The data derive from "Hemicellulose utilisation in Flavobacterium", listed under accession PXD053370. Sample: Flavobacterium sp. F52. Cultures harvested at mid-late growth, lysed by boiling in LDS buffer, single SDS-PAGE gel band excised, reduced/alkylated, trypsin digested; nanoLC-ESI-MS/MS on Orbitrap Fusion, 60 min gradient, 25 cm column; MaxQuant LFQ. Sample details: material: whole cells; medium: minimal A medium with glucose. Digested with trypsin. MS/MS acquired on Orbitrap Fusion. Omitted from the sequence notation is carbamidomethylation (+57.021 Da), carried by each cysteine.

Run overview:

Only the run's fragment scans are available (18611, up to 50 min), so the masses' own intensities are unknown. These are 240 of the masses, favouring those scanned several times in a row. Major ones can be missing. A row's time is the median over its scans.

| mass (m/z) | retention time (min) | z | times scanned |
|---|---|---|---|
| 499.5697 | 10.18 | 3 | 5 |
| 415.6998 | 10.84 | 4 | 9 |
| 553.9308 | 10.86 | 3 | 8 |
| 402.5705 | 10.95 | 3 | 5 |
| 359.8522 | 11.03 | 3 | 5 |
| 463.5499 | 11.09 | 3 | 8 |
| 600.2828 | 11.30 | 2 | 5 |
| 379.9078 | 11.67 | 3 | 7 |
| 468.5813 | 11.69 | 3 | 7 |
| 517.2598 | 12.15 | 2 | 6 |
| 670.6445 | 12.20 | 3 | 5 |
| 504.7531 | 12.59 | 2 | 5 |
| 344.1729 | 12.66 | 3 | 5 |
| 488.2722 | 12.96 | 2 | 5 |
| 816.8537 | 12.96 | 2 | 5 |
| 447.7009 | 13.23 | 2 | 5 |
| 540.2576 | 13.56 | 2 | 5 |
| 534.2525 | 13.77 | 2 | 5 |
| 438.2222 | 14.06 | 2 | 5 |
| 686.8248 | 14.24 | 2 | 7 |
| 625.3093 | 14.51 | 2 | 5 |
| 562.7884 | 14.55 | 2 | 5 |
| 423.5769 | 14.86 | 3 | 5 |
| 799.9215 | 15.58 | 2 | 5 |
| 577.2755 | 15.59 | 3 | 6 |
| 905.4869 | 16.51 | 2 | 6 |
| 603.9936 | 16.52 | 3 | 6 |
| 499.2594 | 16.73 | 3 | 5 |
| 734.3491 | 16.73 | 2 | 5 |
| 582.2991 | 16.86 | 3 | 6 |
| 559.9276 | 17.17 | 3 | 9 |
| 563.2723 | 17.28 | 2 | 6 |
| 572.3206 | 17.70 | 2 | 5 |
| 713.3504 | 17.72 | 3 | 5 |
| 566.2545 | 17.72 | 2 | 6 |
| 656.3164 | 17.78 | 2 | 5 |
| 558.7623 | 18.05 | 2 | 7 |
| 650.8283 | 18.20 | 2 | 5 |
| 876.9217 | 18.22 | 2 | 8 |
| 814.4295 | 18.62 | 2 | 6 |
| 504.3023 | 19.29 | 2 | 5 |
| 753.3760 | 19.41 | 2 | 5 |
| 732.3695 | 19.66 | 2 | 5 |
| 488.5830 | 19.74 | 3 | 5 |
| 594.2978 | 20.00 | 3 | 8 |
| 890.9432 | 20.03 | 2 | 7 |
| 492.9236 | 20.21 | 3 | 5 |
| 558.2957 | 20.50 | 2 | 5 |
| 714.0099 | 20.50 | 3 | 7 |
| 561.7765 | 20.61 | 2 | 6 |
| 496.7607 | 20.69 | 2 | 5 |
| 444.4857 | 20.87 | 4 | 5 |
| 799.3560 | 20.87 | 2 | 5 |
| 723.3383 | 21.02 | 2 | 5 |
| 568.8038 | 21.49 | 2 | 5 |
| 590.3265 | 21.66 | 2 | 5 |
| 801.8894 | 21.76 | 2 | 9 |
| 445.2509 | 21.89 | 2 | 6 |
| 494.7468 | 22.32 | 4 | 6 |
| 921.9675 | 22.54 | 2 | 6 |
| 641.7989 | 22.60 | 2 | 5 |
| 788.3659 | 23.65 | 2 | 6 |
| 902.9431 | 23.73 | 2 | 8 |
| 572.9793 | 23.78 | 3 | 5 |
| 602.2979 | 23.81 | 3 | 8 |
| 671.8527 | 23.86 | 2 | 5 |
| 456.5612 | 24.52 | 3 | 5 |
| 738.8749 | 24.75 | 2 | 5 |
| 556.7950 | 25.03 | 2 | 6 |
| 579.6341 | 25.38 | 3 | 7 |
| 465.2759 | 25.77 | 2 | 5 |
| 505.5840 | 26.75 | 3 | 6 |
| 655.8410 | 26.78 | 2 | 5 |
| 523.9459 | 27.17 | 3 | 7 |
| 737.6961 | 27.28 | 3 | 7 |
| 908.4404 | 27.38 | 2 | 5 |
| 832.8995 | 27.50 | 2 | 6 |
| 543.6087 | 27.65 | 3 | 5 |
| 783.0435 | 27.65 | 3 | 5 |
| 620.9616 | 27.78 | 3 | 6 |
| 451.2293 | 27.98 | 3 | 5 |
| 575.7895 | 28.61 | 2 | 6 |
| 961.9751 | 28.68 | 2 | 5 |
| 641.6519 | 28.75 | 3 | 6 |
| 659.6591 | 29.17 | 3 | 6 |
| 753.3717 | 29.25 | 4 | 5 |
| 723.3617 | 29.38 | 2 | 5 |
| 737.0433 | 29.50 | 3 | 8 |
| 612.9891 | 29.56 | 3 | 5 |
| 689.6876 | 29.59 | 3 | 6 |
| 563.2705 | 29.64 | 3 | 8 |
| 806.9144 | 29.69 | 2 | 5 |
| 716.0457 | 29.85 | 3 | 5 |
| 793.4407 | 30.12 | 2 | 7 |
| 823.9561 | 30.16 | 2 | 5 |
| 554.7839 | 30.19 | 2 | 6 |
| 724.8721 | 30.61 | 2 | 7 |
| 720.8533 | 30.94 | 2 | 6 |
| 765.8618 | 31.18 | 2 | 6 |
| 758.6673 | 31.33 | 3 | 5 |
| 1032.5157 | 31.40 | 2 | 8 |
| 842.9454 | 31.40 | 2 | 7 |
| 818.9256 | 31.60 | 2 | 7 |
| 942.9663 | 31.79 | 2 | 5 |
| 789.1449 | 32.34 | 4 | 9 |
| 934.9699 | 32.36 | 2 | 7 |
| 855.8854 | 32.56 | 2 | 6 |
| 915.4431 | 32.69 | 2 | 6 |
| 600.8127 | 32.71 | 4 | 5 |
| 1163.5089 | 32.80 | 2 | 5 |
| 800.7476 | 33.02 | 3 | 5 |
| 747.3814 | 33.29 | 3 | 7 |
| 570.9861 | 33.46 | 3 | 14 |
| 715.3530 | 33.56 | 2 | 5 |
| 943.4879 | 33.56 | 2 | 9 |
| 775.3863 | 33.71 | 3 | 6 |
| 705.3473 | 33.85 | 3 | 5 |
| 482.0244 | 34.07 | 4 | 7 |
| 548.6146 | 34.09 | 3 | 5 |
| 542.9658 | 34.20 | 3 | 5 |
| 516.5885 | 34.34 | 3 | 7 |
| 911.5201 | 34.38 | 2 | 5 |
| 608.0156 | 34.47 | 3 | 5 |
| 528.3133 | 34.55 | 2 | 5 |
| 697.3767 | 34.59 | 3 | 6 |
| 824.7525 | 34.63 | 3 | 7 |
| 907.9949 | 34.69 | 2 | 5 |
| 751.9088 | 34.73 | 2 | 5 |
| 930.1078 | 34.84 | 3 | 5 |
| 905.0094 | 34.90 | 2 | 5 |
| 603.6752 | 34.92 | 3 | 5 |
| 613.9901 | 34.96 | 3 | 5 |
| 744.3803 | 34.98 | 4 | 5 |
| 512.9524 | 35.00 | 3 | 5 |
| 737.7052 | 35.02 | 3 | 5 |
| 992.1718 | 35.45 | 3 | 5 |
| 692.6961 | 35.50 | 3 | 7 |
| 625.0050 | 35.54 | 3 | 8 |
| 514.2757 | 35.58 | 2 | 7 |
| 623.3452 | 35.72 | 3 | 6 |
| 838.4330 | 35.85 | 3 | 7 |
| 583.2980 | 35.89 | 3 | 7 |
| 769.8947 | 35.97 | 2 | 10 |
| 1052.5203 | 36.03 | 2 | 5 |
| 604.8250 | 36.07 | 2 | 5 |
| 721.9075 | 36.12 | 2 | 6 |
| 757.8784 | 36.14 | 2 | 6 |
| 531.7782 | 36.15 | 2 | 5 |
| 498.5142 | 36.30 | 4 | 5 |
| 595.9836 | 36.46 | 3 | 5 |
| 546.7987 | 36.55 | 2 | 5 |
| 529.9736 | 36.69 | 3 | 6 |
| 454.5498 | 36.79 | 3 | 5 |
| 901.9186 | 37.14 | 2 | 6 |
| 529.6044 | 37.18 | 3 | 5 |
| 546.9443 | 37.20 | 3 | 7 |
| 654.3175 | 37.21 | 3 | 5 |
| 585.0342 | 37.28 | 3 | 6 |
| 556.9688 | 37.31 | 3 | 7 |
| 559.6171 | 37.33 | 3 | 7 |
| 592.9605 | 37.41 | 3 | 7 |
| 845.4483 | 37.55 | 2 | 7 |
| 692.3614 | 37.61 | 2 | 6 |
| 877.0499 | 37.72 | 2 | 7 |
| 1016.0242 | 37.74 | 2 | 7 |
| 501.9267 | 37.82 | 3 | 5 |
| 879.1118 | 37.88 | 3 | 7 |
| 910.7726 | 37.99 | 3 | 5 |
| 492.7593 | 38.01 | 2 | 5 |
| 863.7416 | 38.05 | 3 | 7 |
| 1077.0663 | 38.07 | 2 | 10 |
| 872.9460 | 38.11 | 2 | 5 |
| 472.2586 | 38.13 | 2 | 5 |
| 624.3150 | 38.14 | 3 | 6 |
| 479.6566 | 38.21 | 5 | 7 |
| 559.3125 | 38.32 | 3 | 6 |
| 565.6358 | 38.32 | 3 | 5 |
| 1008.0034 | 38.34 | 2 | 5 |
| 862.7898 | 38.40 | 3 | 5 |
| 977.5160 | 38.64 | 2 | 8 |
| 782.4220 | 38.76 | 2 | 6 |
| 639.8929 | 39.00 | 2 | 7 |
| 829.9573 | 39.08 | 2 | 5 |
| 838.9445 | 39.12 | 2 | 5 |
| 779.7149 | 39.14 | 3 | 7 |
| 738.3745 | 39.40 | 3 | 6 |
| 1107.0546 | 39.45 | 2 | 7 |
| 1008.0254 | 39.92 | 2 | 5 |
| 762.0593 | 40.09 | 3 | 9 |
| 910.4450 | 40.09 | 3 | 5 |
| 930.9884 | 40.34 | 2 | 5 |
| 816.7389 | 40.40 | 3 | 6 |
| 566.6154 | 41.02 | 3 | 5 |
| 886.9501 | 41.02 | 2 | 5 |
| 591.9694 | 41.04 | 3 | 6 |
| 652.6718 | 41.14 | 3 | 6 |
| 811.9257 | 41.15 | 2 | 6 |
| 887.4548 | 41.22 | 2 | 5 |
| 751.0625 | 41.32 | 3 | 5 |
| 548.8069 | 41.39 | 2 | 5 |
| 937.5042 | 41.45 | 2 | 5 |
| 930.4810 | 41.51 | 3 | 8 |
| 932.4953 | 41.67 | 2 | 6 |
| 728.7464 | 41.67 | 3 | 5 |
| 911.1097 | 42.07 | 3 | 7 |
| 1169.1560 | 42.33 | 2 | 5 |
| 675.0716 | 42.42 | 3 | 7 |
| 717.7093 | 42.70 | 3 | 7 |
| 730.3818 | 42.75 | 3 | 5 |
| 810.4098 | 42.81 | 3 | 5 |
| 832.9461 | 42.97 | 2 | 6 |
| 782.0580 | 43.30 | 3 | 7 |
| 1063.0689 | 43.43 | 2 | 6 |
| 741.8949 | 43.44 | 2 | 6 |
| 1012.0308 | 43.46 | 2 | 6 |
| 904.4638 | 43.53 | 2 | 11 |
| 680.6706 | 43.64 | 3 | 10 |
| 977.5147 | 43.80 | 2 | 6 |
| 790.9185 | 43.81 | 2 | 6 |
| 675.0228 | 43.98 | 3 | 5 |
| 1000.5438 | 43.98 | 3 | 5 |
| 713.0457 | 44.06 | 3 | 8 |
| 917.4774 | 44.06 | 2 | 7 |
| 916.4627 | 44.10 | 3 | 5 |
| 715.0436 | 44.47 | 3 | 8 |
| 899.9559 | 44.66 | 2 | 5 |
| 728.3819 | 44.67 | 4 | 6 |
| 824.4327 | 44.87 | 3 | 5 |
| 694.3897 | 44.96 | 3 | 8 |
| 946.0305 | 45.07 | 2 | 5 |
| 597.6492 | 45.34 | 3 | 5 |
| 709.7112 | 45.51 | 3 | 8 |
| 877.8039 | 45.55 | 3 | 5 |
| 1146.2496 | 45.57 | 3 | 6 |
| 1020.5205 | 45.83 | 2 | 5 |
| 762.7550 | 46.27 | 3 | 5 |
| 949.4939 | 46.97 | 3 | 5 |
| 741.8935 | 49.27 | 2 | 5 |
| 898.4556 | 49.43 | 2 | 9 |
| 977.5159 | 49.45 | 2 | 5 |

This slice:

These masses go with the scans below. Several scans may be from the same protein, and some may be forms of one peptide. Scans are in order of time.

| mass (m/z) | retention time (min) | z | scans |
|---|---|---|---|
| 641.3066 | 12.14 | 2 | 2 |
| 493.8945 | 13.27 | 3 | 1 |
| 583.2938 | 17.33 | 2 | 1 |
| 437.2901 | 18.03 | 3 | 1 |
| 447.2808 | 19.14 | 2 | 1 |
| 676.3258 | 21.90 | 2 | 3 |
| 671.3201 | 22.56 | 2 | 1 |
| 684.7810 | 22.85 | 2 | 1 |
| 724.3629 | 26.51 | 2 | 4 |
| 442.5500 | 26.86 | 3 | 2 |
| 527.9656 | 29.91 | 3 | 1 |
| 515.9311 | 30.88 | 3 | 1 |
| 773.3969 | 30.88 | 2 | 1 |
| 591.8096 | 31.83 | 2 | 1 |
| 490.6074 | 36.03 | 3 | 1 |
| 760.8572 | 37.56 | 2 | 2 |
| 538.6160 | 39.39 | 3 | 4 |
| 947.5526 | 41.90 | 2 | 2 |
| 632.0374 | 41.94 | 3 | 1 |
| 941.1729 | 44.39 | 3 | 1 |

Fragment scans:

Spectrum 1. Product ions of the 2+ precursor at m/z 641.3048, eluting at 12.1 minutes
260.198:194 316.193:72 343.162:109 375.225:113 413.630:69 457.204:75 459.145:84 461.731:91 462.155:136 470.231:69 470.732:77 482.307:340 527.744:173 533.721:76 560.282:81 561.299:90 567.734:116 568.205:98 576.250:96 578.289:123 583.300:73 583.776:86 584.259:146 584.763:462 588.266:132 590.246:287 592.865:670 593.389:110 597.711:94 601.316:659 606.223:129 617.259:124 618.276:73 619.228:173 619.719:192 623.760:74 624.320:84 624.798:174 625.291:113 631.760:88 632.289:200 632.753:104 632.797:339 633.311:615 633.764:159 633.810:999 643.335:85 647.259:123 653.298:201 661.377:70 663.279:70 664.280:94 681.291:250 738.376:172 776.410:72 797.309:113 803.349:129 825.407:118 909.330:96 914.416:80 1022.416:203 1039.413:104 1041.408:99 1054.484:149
Sequences that fit:
1. LNDNSHPEDIK [very high]
Source protein: S1 RNA binding protein (BB050_03696, A0A1G5FN84, Flavobacterium anhuiense)
Labelled peaks: 260.198 (y2), 375.225 (y3), 601.316 (y5), 738.376 (y6), 825.407 (y7), 470.231 (y8(2+)), 1054.484 (y9), 527.744 (y9(2+)), 584.763 (y10(2+)), 343.162 (b3), 457.204 (b4), 681.291 (b6), 1022.416 (b9), 583.300 (y5-H2O), 576.250 (y10-NH3(2+)), 663.279 (b6-H2O), 664.280 (b6-NH3), 653.298 (a6), 632.797 (prec-NH3(2+)), 470.732 (y8(2+) iso1)

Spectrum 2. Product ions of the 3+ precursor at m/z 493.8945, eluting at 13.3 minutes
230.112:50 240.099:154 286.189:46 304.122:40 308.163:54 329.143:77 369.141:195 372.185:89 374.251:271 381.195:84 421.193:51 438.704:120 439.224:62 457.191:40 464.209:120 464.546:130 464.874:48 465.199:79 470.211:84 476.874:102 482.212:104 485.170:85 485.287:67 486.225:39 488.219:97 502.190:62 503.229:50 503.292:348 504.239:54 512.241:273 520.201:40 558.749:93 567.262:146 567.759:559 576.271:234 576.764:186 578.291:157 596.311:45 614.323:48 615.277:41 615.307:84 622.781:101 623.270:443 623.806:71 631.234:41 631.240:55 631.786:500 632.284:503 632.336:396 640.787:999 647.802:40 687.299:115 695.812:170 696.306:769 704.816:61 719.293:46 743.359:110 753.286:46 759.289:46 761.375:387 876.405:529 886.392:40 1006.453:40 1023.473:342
Sequences that fit:
1. AQEQFDEEEARK [very high]
Source protein: Signal recognition particle protein (ffh, A0A444VSZ6, Flavobacterium anhuiense)
Labelled peaks: 374.251 (y3), 503.292 (y4), 632.336 (y5), 761.375 (y6), 381.195 (y6(2+)), 876.405 (y7), 438.704 (y7(2+)), 1023.473 (y8), 512.241 (y8(2+)), 576.271 (y9(2+)), 640.787 (y10(2+)), 704.816 (y11(2+)), 329.143 (b3), 719.293 (b6), 286.189 (y2-NH3), 485.287 (y4-H2O), 614.323 (y5-H2O), 615.307 (y5-NH3), 308.163 (y5-NH3(2+)), 743.359 (y6-H2O), 372.185 (y6-H2O(2+)), 1006.453 (y8-NH3), 503.229 (y8-H2O(2+)), 567.262 (y9-H2O(2+)), 567.759 (y9-NH3(2+)), 631.786 (y10-H2O(2+)), 632.284 (y10-NH3(2+)), 695.812 (y11-H2O(2+)), 696.306 (y11-NH3(2+)), 488.219 (prec-NH3(3+)), 520.201 (internal-EQFD)

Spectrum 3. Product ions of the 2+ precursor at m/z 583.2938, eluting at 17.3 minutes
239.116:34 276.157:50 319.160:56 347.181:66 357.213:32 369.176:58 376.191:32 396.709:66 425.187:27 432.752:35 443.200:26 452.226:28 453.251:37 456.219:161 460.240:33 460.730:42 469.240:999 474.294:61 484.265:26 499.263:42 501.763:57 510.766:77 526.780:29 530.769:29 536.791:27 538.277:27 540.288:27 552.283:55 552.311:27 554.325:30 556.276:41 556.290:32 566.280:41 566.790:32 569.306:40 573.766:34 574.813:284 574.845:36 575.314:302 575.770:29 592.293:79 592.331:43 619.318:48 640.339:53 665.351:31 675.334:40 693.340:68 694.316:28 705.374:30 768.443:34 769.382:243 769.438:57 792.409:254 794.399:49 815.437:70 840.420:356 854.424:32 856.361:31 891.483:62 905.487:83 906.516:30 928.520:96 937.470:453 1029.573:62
Sequences that fit:
1. DIPAEAIHGDK [very high]
Source protein: DEAD-box ATP-dependent RNA helicase RhpA (rhlE_3, A0AAC9D5Z7, Flavobacterium anhuiense)
Labelled peaks: 319.160 (y3), 456.219 (y4), 569.306 (y5), 640.339 (y6), 769.382 (y7), 840.420 (y8), 937.470 (y9), 469.240 (y9(2+)), 376.191 (y7-H2O(2+)), 460.730 (y9-NH3(2+)), 369.176 (internal-PAEA), 619.318 (internal-PAEAIH)

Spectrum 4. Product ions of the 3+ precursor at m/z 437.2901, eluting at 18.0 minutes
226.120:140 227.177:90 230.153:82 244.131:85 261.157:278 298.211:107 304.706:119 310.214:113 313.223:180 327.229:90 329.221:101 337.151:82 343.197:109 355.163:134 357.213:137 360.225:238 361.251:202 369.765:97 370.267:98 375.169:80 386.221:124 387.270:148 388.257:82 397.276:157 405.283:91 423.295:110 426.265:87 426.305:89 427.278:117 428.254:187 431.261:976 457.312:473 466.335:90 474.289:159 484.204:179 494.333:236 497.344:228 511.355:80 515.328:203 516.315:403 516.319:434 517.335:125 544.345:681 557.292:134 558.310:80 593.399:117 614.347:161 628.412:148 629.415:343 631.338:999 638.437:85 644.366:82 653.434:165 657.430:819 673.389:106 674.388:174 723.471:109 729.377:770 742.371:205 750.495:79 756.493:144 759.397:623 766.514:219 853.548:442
Sequences that fit:
1. KVTKPVLLAVNK [very high]
Source protein: GTPase Der (der, A0A444W144, Flavobacterium anhuiense)
Labelled peaks: 261.157 (y2), 360.225 (y3), 431.261 (y4), 544.345 (y5), 657.430 (y6), 756.493 (y7), 853.548 (y8), 427.278 (y8(2+)), 329.221 (b3), 457.312 (b4), 653.434 (b6), 766.514 (b7), 244.131 (y2-NH3), 343.197 (y3-NH3), 298.211 (internal-LLA), 310.214 (internal-PVL), 423.295 (internal-PVLL), 494.333 (internal-PVLLA), 593.399 (internal-PVLLAV)

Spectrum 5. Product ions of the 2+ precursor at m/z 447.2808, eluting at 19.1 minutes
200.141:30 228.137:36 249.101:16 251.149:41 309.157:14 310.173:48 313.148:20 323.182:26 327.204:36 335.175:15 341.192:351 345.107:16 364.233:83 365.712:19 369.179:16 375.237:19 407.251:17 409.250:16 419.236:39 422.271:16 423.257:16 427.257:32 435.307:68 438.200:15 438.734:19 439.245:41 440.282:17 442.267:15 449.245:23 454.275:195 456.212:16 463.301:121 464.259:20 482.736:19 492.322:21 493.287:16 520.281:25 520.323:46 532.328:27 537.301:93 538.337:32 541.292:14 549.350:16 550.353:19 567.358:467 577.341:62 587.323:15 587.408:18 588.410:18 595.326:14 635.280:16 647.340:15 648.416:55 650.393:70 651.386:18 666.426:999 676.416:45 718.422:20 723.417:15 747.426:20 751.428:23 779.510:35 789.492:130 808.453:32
Sequences that fit:
1. NIVLLHGK [very high]
Source protein: Alpha/beta hydrolase (NU08_3883, A0A444VU15, Flavobacterium anhuiense)
Labelled peaks: 341.192 (y3), 454.275 (y4), 567.358 (y5), 666.426 (y6), 779.510 (y7), 327.204 (b3), 440.282 (b4), 323.182 (y3-H2O), 310.173 (b3-NH3), 422.271 (b4-H2O), 423.257 (b4-NH3), 365.712 (b7-NH3(2+)), 200.141 (a2), 251.149 (internal-LH), 364.233 (internal-LLH), 463.301 (internal-VLLH)

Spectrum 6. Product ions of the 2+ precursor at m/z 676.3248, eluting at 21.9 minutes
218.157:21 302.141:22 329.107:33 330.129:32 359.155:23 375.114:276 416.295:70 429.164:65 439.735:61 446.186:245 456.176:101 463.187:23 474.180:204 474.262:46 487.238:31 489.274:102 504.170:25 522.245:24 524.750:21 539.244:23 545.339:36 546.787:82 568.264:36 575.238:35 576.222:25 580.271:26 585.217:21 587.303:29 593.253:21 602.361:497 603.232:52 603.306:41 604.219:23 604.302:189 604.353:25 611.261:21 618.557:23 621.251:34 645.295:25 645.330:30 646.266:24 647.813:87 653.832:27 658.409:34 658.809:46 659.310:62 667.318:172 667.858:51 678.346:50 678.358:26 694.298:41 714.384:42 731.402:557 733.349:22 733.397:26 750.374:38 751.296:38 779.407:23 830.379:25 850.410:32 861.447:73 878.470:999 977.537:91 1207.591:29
Sequences that fit:
1. GSDDVFEGEIRK [very high]
Source protein: GTPase Der (der, A0A444W144, Flavobacterium anhuiense)
Labelled peaks: 416.295 (y3), 545.339 (y4), 602.361 (y5), 731.402 (y6), 878.470 (y7), 439.735 (y7(2+)), 977.537 (y8), 489.274 (y8(2+)), 546.787 (y9(2+)), 1207.591 (y10), 604.302 (y10(2+)), 647.813 (y11(2+)), 375.114 (b4), 474.180 (b5), 621.251 (b6), 714.384 (y6-NH3), 861.447 (y7-NH3), 456.176 (b5-H2O), 603.232 (b6-H2O), 446.186 (a5), 593.253 (a6), 667.318 (prec-H2O(2+)), 330.129 (internal-DDV)

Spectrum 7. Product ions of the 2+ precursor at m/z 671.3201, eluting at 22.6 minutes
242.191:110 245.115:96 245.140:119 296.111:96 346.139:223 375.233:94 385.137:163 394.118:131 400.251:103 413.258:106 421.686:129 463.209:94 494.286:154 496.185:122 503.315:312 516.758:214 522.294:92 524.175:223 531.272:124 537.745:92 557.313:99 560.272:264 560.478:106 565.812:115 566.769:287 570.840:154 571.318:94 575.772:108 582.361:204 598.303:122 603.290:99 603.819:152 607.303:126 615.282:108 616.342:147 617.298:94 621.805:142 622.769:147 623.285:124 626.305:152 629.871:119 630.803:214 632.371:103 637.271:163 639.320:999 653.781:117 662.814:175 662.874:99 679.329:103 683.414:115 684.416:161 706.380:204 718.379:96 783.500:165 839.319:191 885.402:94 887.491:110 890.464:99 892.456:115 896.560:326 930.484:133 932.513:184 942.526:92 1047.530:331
Sequences that fit:
1. M(ox)FDNLSDKLDK [very high]
Source protein: Signal recognition particle protein (ffh, A0A444VSZ6, Flavobacterium anhuiense)
Labelled peaks: 503.315 (y4), 932.513 (y8), 1047.530 (y9), 524.175 (b4), 637.271 (b5), 839.319 (b7), 245.115 (y2-NH3), 346.139 (b3-CH4SO), 496.185 (a4), 639.320 (prec-CH4SO(2+)), 662.814 (prec-NH3(2+))

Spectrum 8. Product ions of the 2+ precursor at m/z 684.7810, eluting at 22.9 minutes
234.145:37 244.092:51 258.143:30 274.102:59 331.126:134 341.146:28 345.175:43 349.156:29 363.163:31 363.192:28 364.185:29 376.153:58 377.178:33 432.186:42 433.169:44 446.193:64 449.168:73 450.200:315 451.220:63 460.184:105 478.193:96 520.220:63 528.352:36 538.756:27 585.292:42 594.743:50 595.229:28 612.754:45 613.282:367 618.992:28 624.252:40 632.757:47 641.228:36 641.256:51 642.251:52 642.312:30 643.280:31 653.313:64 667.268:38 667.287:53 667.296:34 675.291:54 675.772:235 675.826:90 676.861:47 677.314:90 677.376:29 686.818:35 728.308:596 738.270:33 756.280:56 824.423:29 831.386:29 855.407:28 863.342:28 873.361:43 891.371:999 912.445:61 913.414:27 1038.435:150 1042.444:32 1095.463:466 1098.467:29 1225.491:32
Sequences that fit:
1. SGEGFYDYSESK [very high]
Source protein: 3-hydroxybutyryl-CoA dehydrogenase (mmgB, A0AAC9D5T0, Flavobacterium anhuiense)
Labelled peaks: 234.145 (y2), 363.192 (y3), 613.282 (y5), 728.308 (y6), 891.371 (y7), 446.193 (y7(2+)), 1038.435 (y8), 1095.463 (y9), 612.754 (y10(2+)), 274.102 (b3), 331.126 (b4), 478.193 (b5), 641.256 (b6), 756.280 (b7), 345.175 (y3-H2O), 873.361 (y7-H2O), 632.757 (y11-NH3(2+)), 460.184 (b5-H2O), 738.270 (b7-H2O), 450.200 (a5), 675.772 (prec-H2O(2+)), 244.092 (internal-GEG)

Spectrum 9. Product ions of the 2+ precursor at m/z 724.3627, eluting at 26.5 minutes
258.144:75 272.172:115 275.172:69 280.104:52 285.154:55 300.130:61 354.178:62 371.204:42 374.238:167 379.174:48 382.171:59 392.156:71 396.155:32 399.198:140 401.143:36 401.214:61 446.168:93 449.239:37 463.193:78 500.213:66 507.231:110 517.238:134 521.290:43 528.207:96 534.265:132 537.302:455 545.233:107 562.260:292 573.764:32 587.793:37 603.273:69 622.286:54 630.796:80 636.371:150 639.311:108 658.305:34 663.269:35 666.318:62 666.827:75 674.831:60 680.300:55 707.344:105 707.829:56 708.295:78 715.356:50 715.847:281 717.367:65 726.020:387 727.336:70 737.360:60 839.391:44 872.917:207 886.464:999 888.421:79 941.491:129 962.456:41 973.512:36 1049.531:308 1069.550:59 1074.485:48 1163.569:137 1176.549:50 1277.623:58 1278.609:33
Sequences that fit:
1. VANNYYSVYVQK [very high]
Labelled peaks: 275.172 (y2), 374.238 (y3), 537.302 (y4), 636.371 (y5), 886.464 (y7), 1049.531 (y8), 1163.569 (y9), 1277.623 (y10), 639.311 (y10(2+)), 674.831 (y11(2+)), 285.154 (b3), 399.198 (b4), 562.260 (b5), 1074.485 (b9), 258.144 (y2-NH3), 630.796 (y10-NH3(2+)), 666.318 (y11-NH3(2+)), 382.171 (b4-NH3), 545.233 (b5-NH3), 708.295 (b6-NH3), 371.204 (a4), 534.265 (a5), 715.356 (prec-H2O(2+)), 715.847 (prec-NH3(2+)), 300.130 (internal-ANN), 392.156 (internal-NNY), 449.239 (internal-SVYV), 463.193 (internal-ANNY), 528.207 (internal-NYYS)

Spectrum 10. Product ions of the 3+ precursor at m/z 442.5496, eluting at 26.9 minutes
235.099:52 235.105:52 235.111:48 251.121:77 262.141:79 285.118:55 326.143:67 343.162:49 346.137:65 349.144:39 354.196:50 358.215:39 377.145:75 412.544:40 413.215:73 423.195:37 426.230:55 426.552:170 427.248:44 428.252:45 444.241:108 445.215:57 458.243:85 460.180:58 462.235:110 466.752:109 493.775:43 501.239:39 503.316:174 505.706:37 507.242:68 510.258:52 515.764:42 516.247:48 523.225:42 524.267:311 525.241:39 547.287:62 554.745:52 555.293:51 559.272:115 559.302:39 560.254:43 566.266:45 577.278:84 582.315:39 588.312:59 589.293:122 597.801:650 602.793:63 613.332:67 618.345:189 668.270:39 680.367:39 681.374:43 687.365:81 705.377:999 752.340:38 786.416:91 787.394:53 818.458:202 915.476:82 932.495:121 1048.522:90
Sequences that fit:
1. MFDNLSDKLDK [very high]
Source protein: Signal recognition particle protein (ffh, A0A444VSZ6, Flavobacterium anhuiense)
Labelled peaks: 262.141 (y2), 503.316 (y4), 618.345 (y5), 705.377 (y6), 818.458 (y7), 932.495 (y8), 466.752 (y8(2+)), 524.267 (y9(2+)), 597.801 (y10(2+)), 687.365 (y6-H2O), 915.476 (y8-NH3), 458.243 (y8-NH3(2+)), 515.764 (y9-NH3(2+)), 589.293 (y10-NH3(2+)), 251.121 (a2), 343.162 (internal-DNL), 377.145 (internal-FDN), 444.241 (internal-LSDK)

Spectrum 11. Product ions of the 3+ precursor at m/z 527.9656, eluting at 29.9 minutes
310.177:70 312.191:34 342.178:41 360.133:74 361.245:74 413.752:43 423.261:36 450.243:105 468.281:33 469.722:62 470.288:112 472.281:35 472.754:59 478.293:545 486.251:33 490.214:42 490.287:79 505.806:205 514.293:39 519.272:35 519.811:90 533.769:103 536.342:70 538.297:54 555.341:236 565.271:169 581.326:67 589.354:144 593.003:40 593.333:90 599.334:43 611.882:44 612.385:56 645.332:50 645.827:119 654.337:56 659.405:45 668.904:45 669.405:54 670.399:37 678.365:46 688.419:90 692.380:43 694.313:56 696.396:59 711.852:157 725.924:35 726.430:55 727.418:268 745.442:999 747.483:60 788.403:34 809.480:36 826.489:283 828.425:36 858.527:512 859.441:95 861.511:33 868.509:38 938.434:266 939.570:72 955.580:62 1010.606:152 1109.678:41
Sequences that fit:
1. MNNIVAIVGRPNVGK [very high]
Source protein: a variant or close relative of GTPase Der (der, A0A444W144, Flavobacterium anhuiense)
Labelled peaks: 514.293 (y5), 670.399 (y6), 727.418 (y7), 826.489 (y8), 939.570 (y9), 470.288 (y9(2+)), 1010.606 (y10), 505.806 (y10(2+)), 1109.678 (y11), 555.341 (y11(2+)), 611.882 (y12(2+)), 668.904 (y13(2+)), 725.924 (y14(2+)), 360.133 (b3), 342.178 (internal-NNI), 612.385 (y12(2+) iso1), 669.405 (y13(2+) iso1), 726.430 (y14(2+) iso1)
Probable co-eluting peptide: TPIGVVETLK (2+, m/z 528.82): 312.191 (b3), 361.245 (y3), 468.281 (b5), 490.287 (y4), 589.354 (y5), 688.419 (y6), 745.442 (y7), 858.527 (y8), 955.580 (y9)

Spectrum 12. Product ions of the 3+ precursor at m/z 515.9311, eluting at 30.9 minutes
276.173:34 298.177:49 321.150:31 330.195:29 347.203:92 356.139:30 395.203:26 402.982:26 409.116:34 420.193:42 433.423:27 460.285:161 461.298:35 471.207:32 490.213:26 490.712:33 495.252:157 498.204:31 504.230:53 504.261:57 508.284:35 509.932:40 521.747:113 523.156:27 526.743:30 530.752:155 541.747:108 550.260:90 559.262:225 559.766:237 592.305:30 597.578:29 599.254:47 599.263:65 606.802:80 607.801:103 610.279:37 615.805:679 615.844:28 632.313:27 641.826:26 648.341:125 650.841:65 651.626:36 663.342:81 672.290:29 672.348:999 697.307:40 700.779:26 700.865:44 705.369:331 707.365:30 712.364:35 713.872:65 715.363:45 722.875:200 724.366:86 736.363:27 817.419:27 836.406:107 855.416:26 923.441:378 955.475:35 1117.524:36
Sequences that fit:
1. TTILGHSMGGMLATR [very high]
Source protein: a variant or close relative of Alpha/beta hydrolase (NU08_3883, A0A444VU15, Flavobacterium anhuiense)
Labelled peaks: 347.203 (y3), 460.285 (y4), 648.341 (y6), 705.369 (y7), 836.406 (y8), 923.441 (y9), 530.752 (y10(2+)), 1117.524 (y11), 559.262 (y11(2+)), 615.805 (y12(2+)), 672.348 (y13(2+)), 722.875 (y14(2+)), 955.475 (b10), 521.747 (y10-H2O(2+)), 550.260 (y11-H2O(2+)), 606.802 (y12-H2O(2+)), 663.342 (y13-H2O(2+)), 713.872 (y14-H2O(2+)), 298.177 (b3-H2O), 509.932 (prec-H2O(3+)), 356.139 (internal-HSM), 395.203 (internal-LGHS), 559.766 (y11(2+) iso1)

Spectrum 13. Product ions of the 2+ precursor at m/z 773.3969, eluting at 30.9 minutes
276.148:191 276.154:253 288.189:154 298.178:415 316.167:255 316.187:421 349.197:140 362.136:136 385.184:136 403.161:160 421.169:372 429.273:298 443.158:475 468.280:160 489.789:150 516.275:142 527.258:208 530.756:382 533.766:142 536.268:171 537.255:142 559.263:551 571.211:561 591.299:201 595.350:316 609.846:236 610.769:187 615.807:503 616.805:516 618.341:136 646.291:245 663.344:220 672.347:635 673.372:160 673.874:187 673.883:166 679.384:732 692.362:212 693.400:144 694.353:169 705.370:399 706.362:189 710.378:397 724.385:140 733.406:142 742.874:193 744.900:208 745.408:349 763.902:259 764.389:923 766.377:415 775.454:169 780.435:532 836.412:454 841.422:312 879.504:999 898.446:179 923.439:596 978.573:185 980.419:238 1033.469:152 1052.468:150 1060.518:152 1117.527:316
The same neutral mass as scan 12, at another charge and at about the same time. Recurring here: scan 12's y7, y8, y9, y10(2+), y11, y11(2+), y12(2+) and y13(2+).
Sequences that fit:
1. TTILGHSMGGMLATR [very high]
Source protein: a variant or close relative of Alpha/beta hydrolase (NU08_3883, A0A444VU15, Flavobacterium anhuiense)
Labelled peaks: 705.370 (y7), 836.412 (y8), 923.439 (y9), 1060.518 (y10), 530.756 (y10(2+)), 1117.527 (y11), 559.263 (y11(2+)), 615.807 (y12(2+)), 672.347 (y13(2+)), 316.187 (b3), 429.273 (b4), 710.378 (b7), 841.422 (b8), 898.446 (b9), 663.344 (y13-H2O(2+)), 298.178 (b3-H2O), 468.280 (b5-H2O), 692.362 (b7-H2O), 591.299 (b12-H2O(2+)), 288.189 (a3), 764.389 (prec-H2O(2+)), 316.167 (internal-MLA)

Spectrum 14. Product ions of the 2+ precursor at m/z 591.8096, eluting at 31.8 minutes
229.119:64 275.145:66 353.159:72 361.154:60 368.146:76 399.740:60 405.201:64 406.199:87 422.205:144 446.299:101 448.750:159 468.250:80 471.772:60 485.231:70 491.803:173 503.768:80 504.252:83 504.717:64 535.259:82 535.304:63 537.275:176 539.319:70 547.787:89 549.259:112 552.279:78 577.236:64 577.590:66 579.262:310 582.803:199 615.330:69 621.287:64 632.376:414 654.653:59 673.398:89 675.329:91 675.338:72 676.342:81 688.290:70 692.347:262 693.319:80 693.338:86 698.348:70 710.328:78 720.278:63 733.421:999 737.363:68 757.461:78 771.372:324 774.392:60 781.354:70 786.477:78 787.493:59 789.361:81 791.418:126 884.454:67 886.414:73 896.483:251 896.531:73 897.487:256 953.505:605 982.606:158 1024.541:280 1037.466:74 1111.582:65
Sequences that fit:
1. ASAGYTWSVLK [very high]
Source protein: Lipoprotein (BB050_00203, A0AAC9CWN0, Flavobacterium anhuiense)
Labelled peaks: 446.299 (y4), 632.376 (y5), 733.421 (y6), 896.483 (y7), 448.750 (y7(2+)), 953.505 (y8), 1024.541 (y9), 1111.582 (y10), 468.250 (y8-H2O(2+)), 503.768 (y9-H2O(2+)), 582.803 (prec-H2O(2+)), 897.487 (y7 iso1)

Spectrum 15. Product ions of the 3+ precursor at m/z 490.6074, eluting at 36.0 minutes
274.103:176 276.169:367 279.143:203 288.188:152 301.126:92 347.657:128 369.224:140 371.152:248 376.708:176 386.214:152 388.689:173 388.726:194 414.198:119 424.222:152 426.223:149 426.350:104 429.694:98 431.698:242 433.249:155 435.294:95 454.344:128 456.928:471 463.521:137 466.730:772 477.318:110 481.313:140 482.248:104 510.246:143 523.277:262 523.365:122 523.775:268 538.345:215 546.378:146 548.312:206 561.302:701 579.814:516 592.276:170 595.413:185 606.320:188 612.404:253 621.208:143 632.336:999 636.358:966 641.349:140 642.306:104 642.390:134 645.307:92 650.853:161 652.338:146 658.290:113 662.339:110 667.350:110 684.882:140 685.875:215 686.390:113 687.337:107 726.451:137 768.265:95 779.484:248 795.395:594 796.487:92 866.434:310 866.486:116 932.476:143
Sequences that fit:
1. TPLLLHYAGLDTR [very high]
Labelled peaks: 276.169 (y2), 561.302 (y5), 632.336 (y6), 795.395 (y7), 932.476 (y8), 466.730 (y8(2+)), 523.277 (y9(2+)), 579.814 (y10(2+)), 636.358 (y11(2+)), 684.882 (y12(2+)), 456.928 (y12(3+)), 477.318 (internal-LLLH), 523.775 (y9(2+) iso1)

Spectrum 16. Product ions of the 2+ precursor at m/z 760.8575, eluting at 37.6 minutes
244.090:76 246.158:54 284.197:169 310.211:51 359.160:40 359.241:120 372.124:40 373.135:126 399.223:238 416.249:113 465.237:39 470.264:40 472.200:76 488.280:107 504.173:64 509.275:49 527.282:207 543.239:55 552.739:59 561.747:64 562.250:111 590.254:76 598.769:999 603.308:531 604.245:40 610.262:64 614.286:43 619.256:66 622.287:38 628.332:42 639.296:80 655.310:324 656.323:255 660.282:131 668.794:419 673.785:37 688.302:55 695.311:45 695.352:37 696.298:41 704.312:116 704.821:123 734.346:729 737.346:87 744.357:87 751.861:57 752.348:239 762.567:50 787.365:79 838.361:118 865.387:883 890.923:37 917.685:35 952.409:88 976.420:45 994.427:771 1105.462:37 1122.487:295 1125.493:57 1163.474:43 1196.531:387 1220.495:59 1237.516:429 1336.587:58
Sequences that fit:
1. LAVDQEMMDEIAR [very high]
Source protein: Signal recognition particle protein (ffh, A0A444VSZ6, Flavobacterium anhuiense)
Labelled peaks: 246.158 (y2), 359.241 (y3), 488.280 (y4), 603.308 (y5), 734.346 (y6), 865.387 (y7), 994.427 (y8), 1122.487 (y9), 561.747 (y9(2+)), 1237.516 (y10), 619.256 (y10(2+)), 1336.587 (y11), 668.794 (y11(2+)), 704.312 (y12(2+)), 284.197 (b3), 399.223 (b4), 527.282 (b5), 656.323 (b6), 787.365 (b7), 470.264 (y4-H2O), 359.160 (y6-NH3(2+)), 976.420 (y8-H2O), 1105.462 (y9-NH3), 552.739 (y9-H2O(2+)), 1220.495 (y10-NH3), 610.262 (y10-H2O(2+)), 660.282 (y11-NH3(2+)), 695.311 (y12-H2O(2+)), 509.275 (b5-H2O), 639.296 (b6-NH3), 628.332 (a6), 752.348 (prec-NH3(2+)), 244.090 (internal-DQ), 373.135 (internal-DQE), 472.200 (internal-VDQE), 504.173 (internal-DQEM)

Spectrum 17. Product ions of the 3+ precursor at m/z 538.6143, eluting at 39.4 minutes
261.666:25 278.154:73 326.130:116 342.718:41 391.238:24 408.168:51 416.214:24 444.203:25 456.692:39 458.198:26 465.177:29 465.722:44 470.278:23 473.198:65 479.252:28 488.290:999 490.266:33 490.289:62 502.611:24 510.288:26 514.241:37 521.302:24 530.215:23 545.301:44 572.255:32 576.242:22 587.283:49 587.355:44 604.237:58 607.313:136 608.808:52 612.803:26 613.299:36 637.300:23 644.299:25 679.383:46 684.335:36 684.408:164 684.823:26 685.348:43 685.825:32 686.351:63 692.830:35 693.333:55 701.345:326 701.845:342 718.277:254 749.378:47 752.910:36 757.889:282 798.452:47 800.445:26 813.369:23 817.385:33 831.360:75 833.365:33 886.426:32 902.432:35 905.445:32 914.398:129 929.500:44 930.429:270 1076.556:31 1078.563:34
Sequences that fit:
1. VIGMHFMNPVPIMK [very high]
Source protein: 3-hydroxybutyryl-CoA dehydrogenase (mmgB, A0AAC9D5T0, Flavobacterium anhuiense)
Labelled peaks: 278.154 (y2), 391.238 (y3), 488.290 (y4), 587.355 (y5), 684.408 (y6), 798.452 (y7), 929.500 (y8), 1076.556 (y9), 607.313 (y10(2+)), 701.345 (y12(2+)), 757.889 (y13(2+)), 685.348 (b6), 930.429 (b8), 465.722 (b8(2+)), 514.241 (b9(2+)), 470.278 (y4-H2O), 692.830 (y12-NH3(2+)), 749.378 (y13-NH3(2+)), 902.432 (a8), 326.130 (internal-GMH), 473.198 (internal-GMHF), 530.215 (internal-HFMN), 693.333 (y12-NH3(2+) iso1), 701.845 (y12(2+) iso1)

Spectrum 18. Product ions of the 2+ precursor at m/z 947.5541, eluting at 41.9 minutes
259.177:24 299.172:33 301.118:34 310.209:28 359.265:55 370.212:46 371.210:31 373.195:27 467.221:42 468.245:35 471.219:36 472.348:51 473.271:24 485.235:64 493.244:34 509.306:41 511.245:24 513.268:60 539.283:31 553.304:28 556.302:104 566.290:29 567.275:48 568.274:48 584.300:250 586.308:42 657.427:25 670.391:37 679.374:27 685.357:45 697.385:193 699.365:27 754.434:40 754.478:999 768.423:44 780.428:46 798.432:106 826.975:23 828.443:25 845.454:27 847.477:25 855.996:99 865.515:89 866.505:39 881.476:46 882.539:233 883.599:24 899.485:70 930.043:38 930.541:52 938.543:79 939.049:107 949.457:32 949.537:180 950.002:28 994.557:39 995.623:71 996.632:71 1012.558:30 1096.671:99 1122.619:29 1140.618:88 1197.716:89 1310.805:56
Sequences that fit:
1. AIGQDVLTTLQPGQLLVK [high]
2. ALGQDVLTTLQPGQLLVK [very low]
Source protein: Signal recognition particle protein (ffh, A0A444VSZ6, Flavobacterium anhuiense)
Labelled peaks, assuming the first: 359.265 (y3), 472.348 (y4), 657.427 (y6), 754.478 (y7), 882.539 (y8), 995.623 (y9), 1096.671 (y10), 1197.716 (y11), 1310.805 (y12), 826.975 (y15(2+)), 370.212 (b4), 485.235 (b5), 584.300 (b6), 697.385 (b7), 798.432 (b8), 899.485 (b9), 1012.558 (b10), 1140.618 (b11), 865.515 (y8-NH3), 754.434 (y14-NH3(2+)), 467.221 (b5-H2O), 566.290 (b6-H2O), 567.275 (b6-NH3), 679.374 (b7-H2O), 780.428 (b8-H2O), 881.476 (b9-H2O), 994.557 (b10-H2O), 1122.619 (b11-H2O), 938.543 (prec-H2O(2+)), 299.172 (internal-IGQ), 509.306 (internal-PGQLL), 939.049 (prec-H2O(2+) iso1), 996.632 (y9 iso1)

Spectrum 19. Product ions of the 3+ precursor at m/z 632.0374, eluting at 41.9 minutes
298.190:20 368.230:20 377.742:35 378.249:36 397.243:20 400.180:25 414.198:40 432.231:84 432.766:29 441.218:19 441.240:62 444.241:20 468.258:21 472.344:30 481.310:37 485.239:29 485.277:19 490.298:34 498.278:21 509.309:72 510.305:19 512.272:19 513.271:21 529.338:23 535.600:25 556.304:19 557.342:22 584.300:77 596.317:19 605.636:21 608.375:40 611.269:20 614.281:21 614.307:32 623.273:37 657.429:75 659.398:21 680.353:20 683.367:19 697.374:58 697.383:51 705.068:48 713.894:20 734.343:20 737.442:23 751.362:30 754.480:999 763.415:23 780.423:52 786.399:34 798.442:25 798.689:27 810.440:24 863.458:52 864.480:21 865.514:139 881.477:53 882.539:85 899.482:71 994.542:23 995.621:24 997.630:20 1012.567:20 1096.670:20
The same neutral mass as scan 18, at another charge and at about the same time. Recurring here: scan 18's b9, b10, y4, y6, y7, y8, y9 and y10.
Sequences that fit:
1. AIGQDVLTTLQPGQLLVK [high]
2. ALGQDVLTTLQPGQLLVK [very low]
Source protein: Signal recognition particle protein (ffh, A0A444VSZ6, Flavobacterium anhuiense)
Labelled peaks, assuming the first: 472.344 (y4), 657.429 (y6), 754.480 (y7), 377.742 (y7(2+)), 882.539 (y8), 995.621 (y9), 1096.670 (y10), 485.239 (b5), 584.300 (b6), 697.383 (b7), 798.442 (b8), 899.482 (b9), 1012.567 (b10), 865.514 (y8-NH3), 680.353 (b7-NH3), 780.423 (b8-H2O), 881.477 (b9-H2O), 994.542 (b10-H2O), 556.304 (a6), 400.180 (internal-GQDV), 414.198 (internal-IGQD), 444.241 (internal-TTLQ), 509.309 (internal-PGQLL), 608.375 (internal-PGQLLV)

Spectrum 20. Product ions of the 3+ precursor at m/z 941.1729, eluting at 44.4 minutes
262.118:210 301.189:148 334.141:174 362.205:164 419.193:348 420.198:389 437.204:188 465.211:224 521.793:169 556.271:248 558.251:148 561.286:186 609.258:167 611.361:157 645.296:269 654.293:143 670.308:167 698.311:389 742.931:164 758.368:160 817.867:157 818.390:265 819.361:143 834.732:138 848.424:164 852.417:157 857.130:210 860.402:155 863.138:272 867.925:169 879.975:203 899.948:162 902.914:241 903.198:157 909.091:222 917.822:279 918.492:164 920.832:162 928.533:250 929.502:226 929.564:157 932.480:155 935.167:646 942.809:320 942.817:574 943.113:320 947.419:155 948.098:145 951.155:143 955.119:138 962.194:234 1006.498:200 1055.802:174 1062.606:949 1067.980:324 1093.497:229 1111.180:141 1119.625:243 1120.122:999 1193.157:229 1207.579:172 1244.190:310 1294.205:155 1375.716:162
Sequences that fit:
1. AYTTFNPATLVQNWNKPILIFQGGK [low]
Source protein: Peptidase S9 prolyl oligopeptidase (NU08_1634, A0A444W0T5, Flavobacterium anhuiense), if the peptide is right
Labelled peaks: 1062.606 (y19(2+)), 1119.625 (y20(2+)), 1193.157 (y21(2+)), 1294.205 (y23(2+)), 863.138 (y23(3+)), 1375.716 (y24(2+)), 437.204 (b4), 698.311 (b6), 419.193 (b4-H2O), 935.167 (prec-H2O(3+))

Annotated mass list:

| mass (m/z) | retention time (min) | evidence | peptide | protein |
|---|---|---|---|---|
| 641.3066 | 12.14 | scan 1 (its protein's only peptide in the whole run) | LNDNSHPEDIK | S1 RNA binding protein (A0A1G5FN84) (rests on one peptide) |
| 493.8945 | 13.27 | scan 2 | AQEQFDEEEARK | ffh |
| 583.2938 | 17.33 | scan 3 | DIPAEAIHGDK | DEAD-box ATP-dependent RNA helicase RhpA (A0AAC9D5Z7) |
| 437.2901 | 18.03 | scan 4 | KVTKPVLLAVNK | der |
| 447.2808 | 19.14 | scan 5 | NIVLLHGK | Alpha/beta hydrolase (A0A444VU15) |
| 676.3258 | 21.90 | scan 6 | GSDDVFEGEIRK | der |
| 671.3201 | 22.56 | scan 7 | M(ox)FDNLSDKLDK | ffh |
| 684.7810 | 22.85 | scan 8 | SGEGFYDYSESK | mmgB |
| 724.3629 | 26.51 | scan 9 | VANNYYSVYVQK | - |
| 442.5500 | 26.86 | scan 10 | MFDNLSDKLDK | ffh |
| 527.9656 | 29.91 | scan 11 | MNNIVAIVGRPNVGK | a variant or close relative of der |
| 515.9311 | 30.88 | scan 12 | TTILGHSMGGMLATR | a variant or close relative of Alpha/beta hydrolase (A0A444VU15) |
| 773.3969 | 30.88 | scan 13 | TTILGHSMGGMLATR | a variant or close relative of Alpha/beta hydrolase (A0A444VU15) |
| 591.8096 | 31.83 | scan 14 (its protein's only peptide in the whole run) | ASAGYTWSVLK | Lipoprotein (A0AAC9CWN0) (rests on one peptide) |
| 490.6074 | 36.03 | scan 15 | TPLLLHYAGLDTR | - |
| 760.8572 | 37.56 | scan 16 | LAVDQEMMDEIAR | ffh |
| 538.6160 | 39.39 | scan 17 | VIGMHFMNPVPIMK | mmgB |
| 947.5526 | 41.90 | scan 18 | AIGQDVLTTLQPGQLLVK | ffh |
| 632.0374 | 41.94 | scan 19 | AIGQDVLTTLQPGQLLVK | ffh |
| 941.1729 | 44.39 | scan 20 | AYTTFNPATLVQNWNKPILIFQGGK (uncertain) | Peptidase S9 prolyl oligopeptidase (A0A444W0T5), if the peptide is right |

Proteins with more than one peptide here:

- Scans 2, 7, 10, 16, 18 and 19: 4 peptides of Signal recognition particle protein (ffh, A0A444VSZ6, Flavobacterium anhuiense). These scans cover residues 1-11, 59-76, 194-206 and 306-317 of its 454 residues.
- Scans 4, 6 and 11: 3 peptides of GTPase Der (der, A0A444W144, Flavobacterium anhuiense) or of its close relatives.
- Scans 5, 12 and 13: 2 peptides of Alpha/beta hydrolase (NU08_3883, A0A444VU15, Flavobacterium anhuiense) or of its close relatives.
- Scans 8 and 17: 2 peptides of 3-hydroxybutyryl-CoA dehydrogenase (mmgB, A0AAC9D5T0, Flavobacterium anhuiense). These scans cover residues 135-148 and 274-285 of its 295 residues.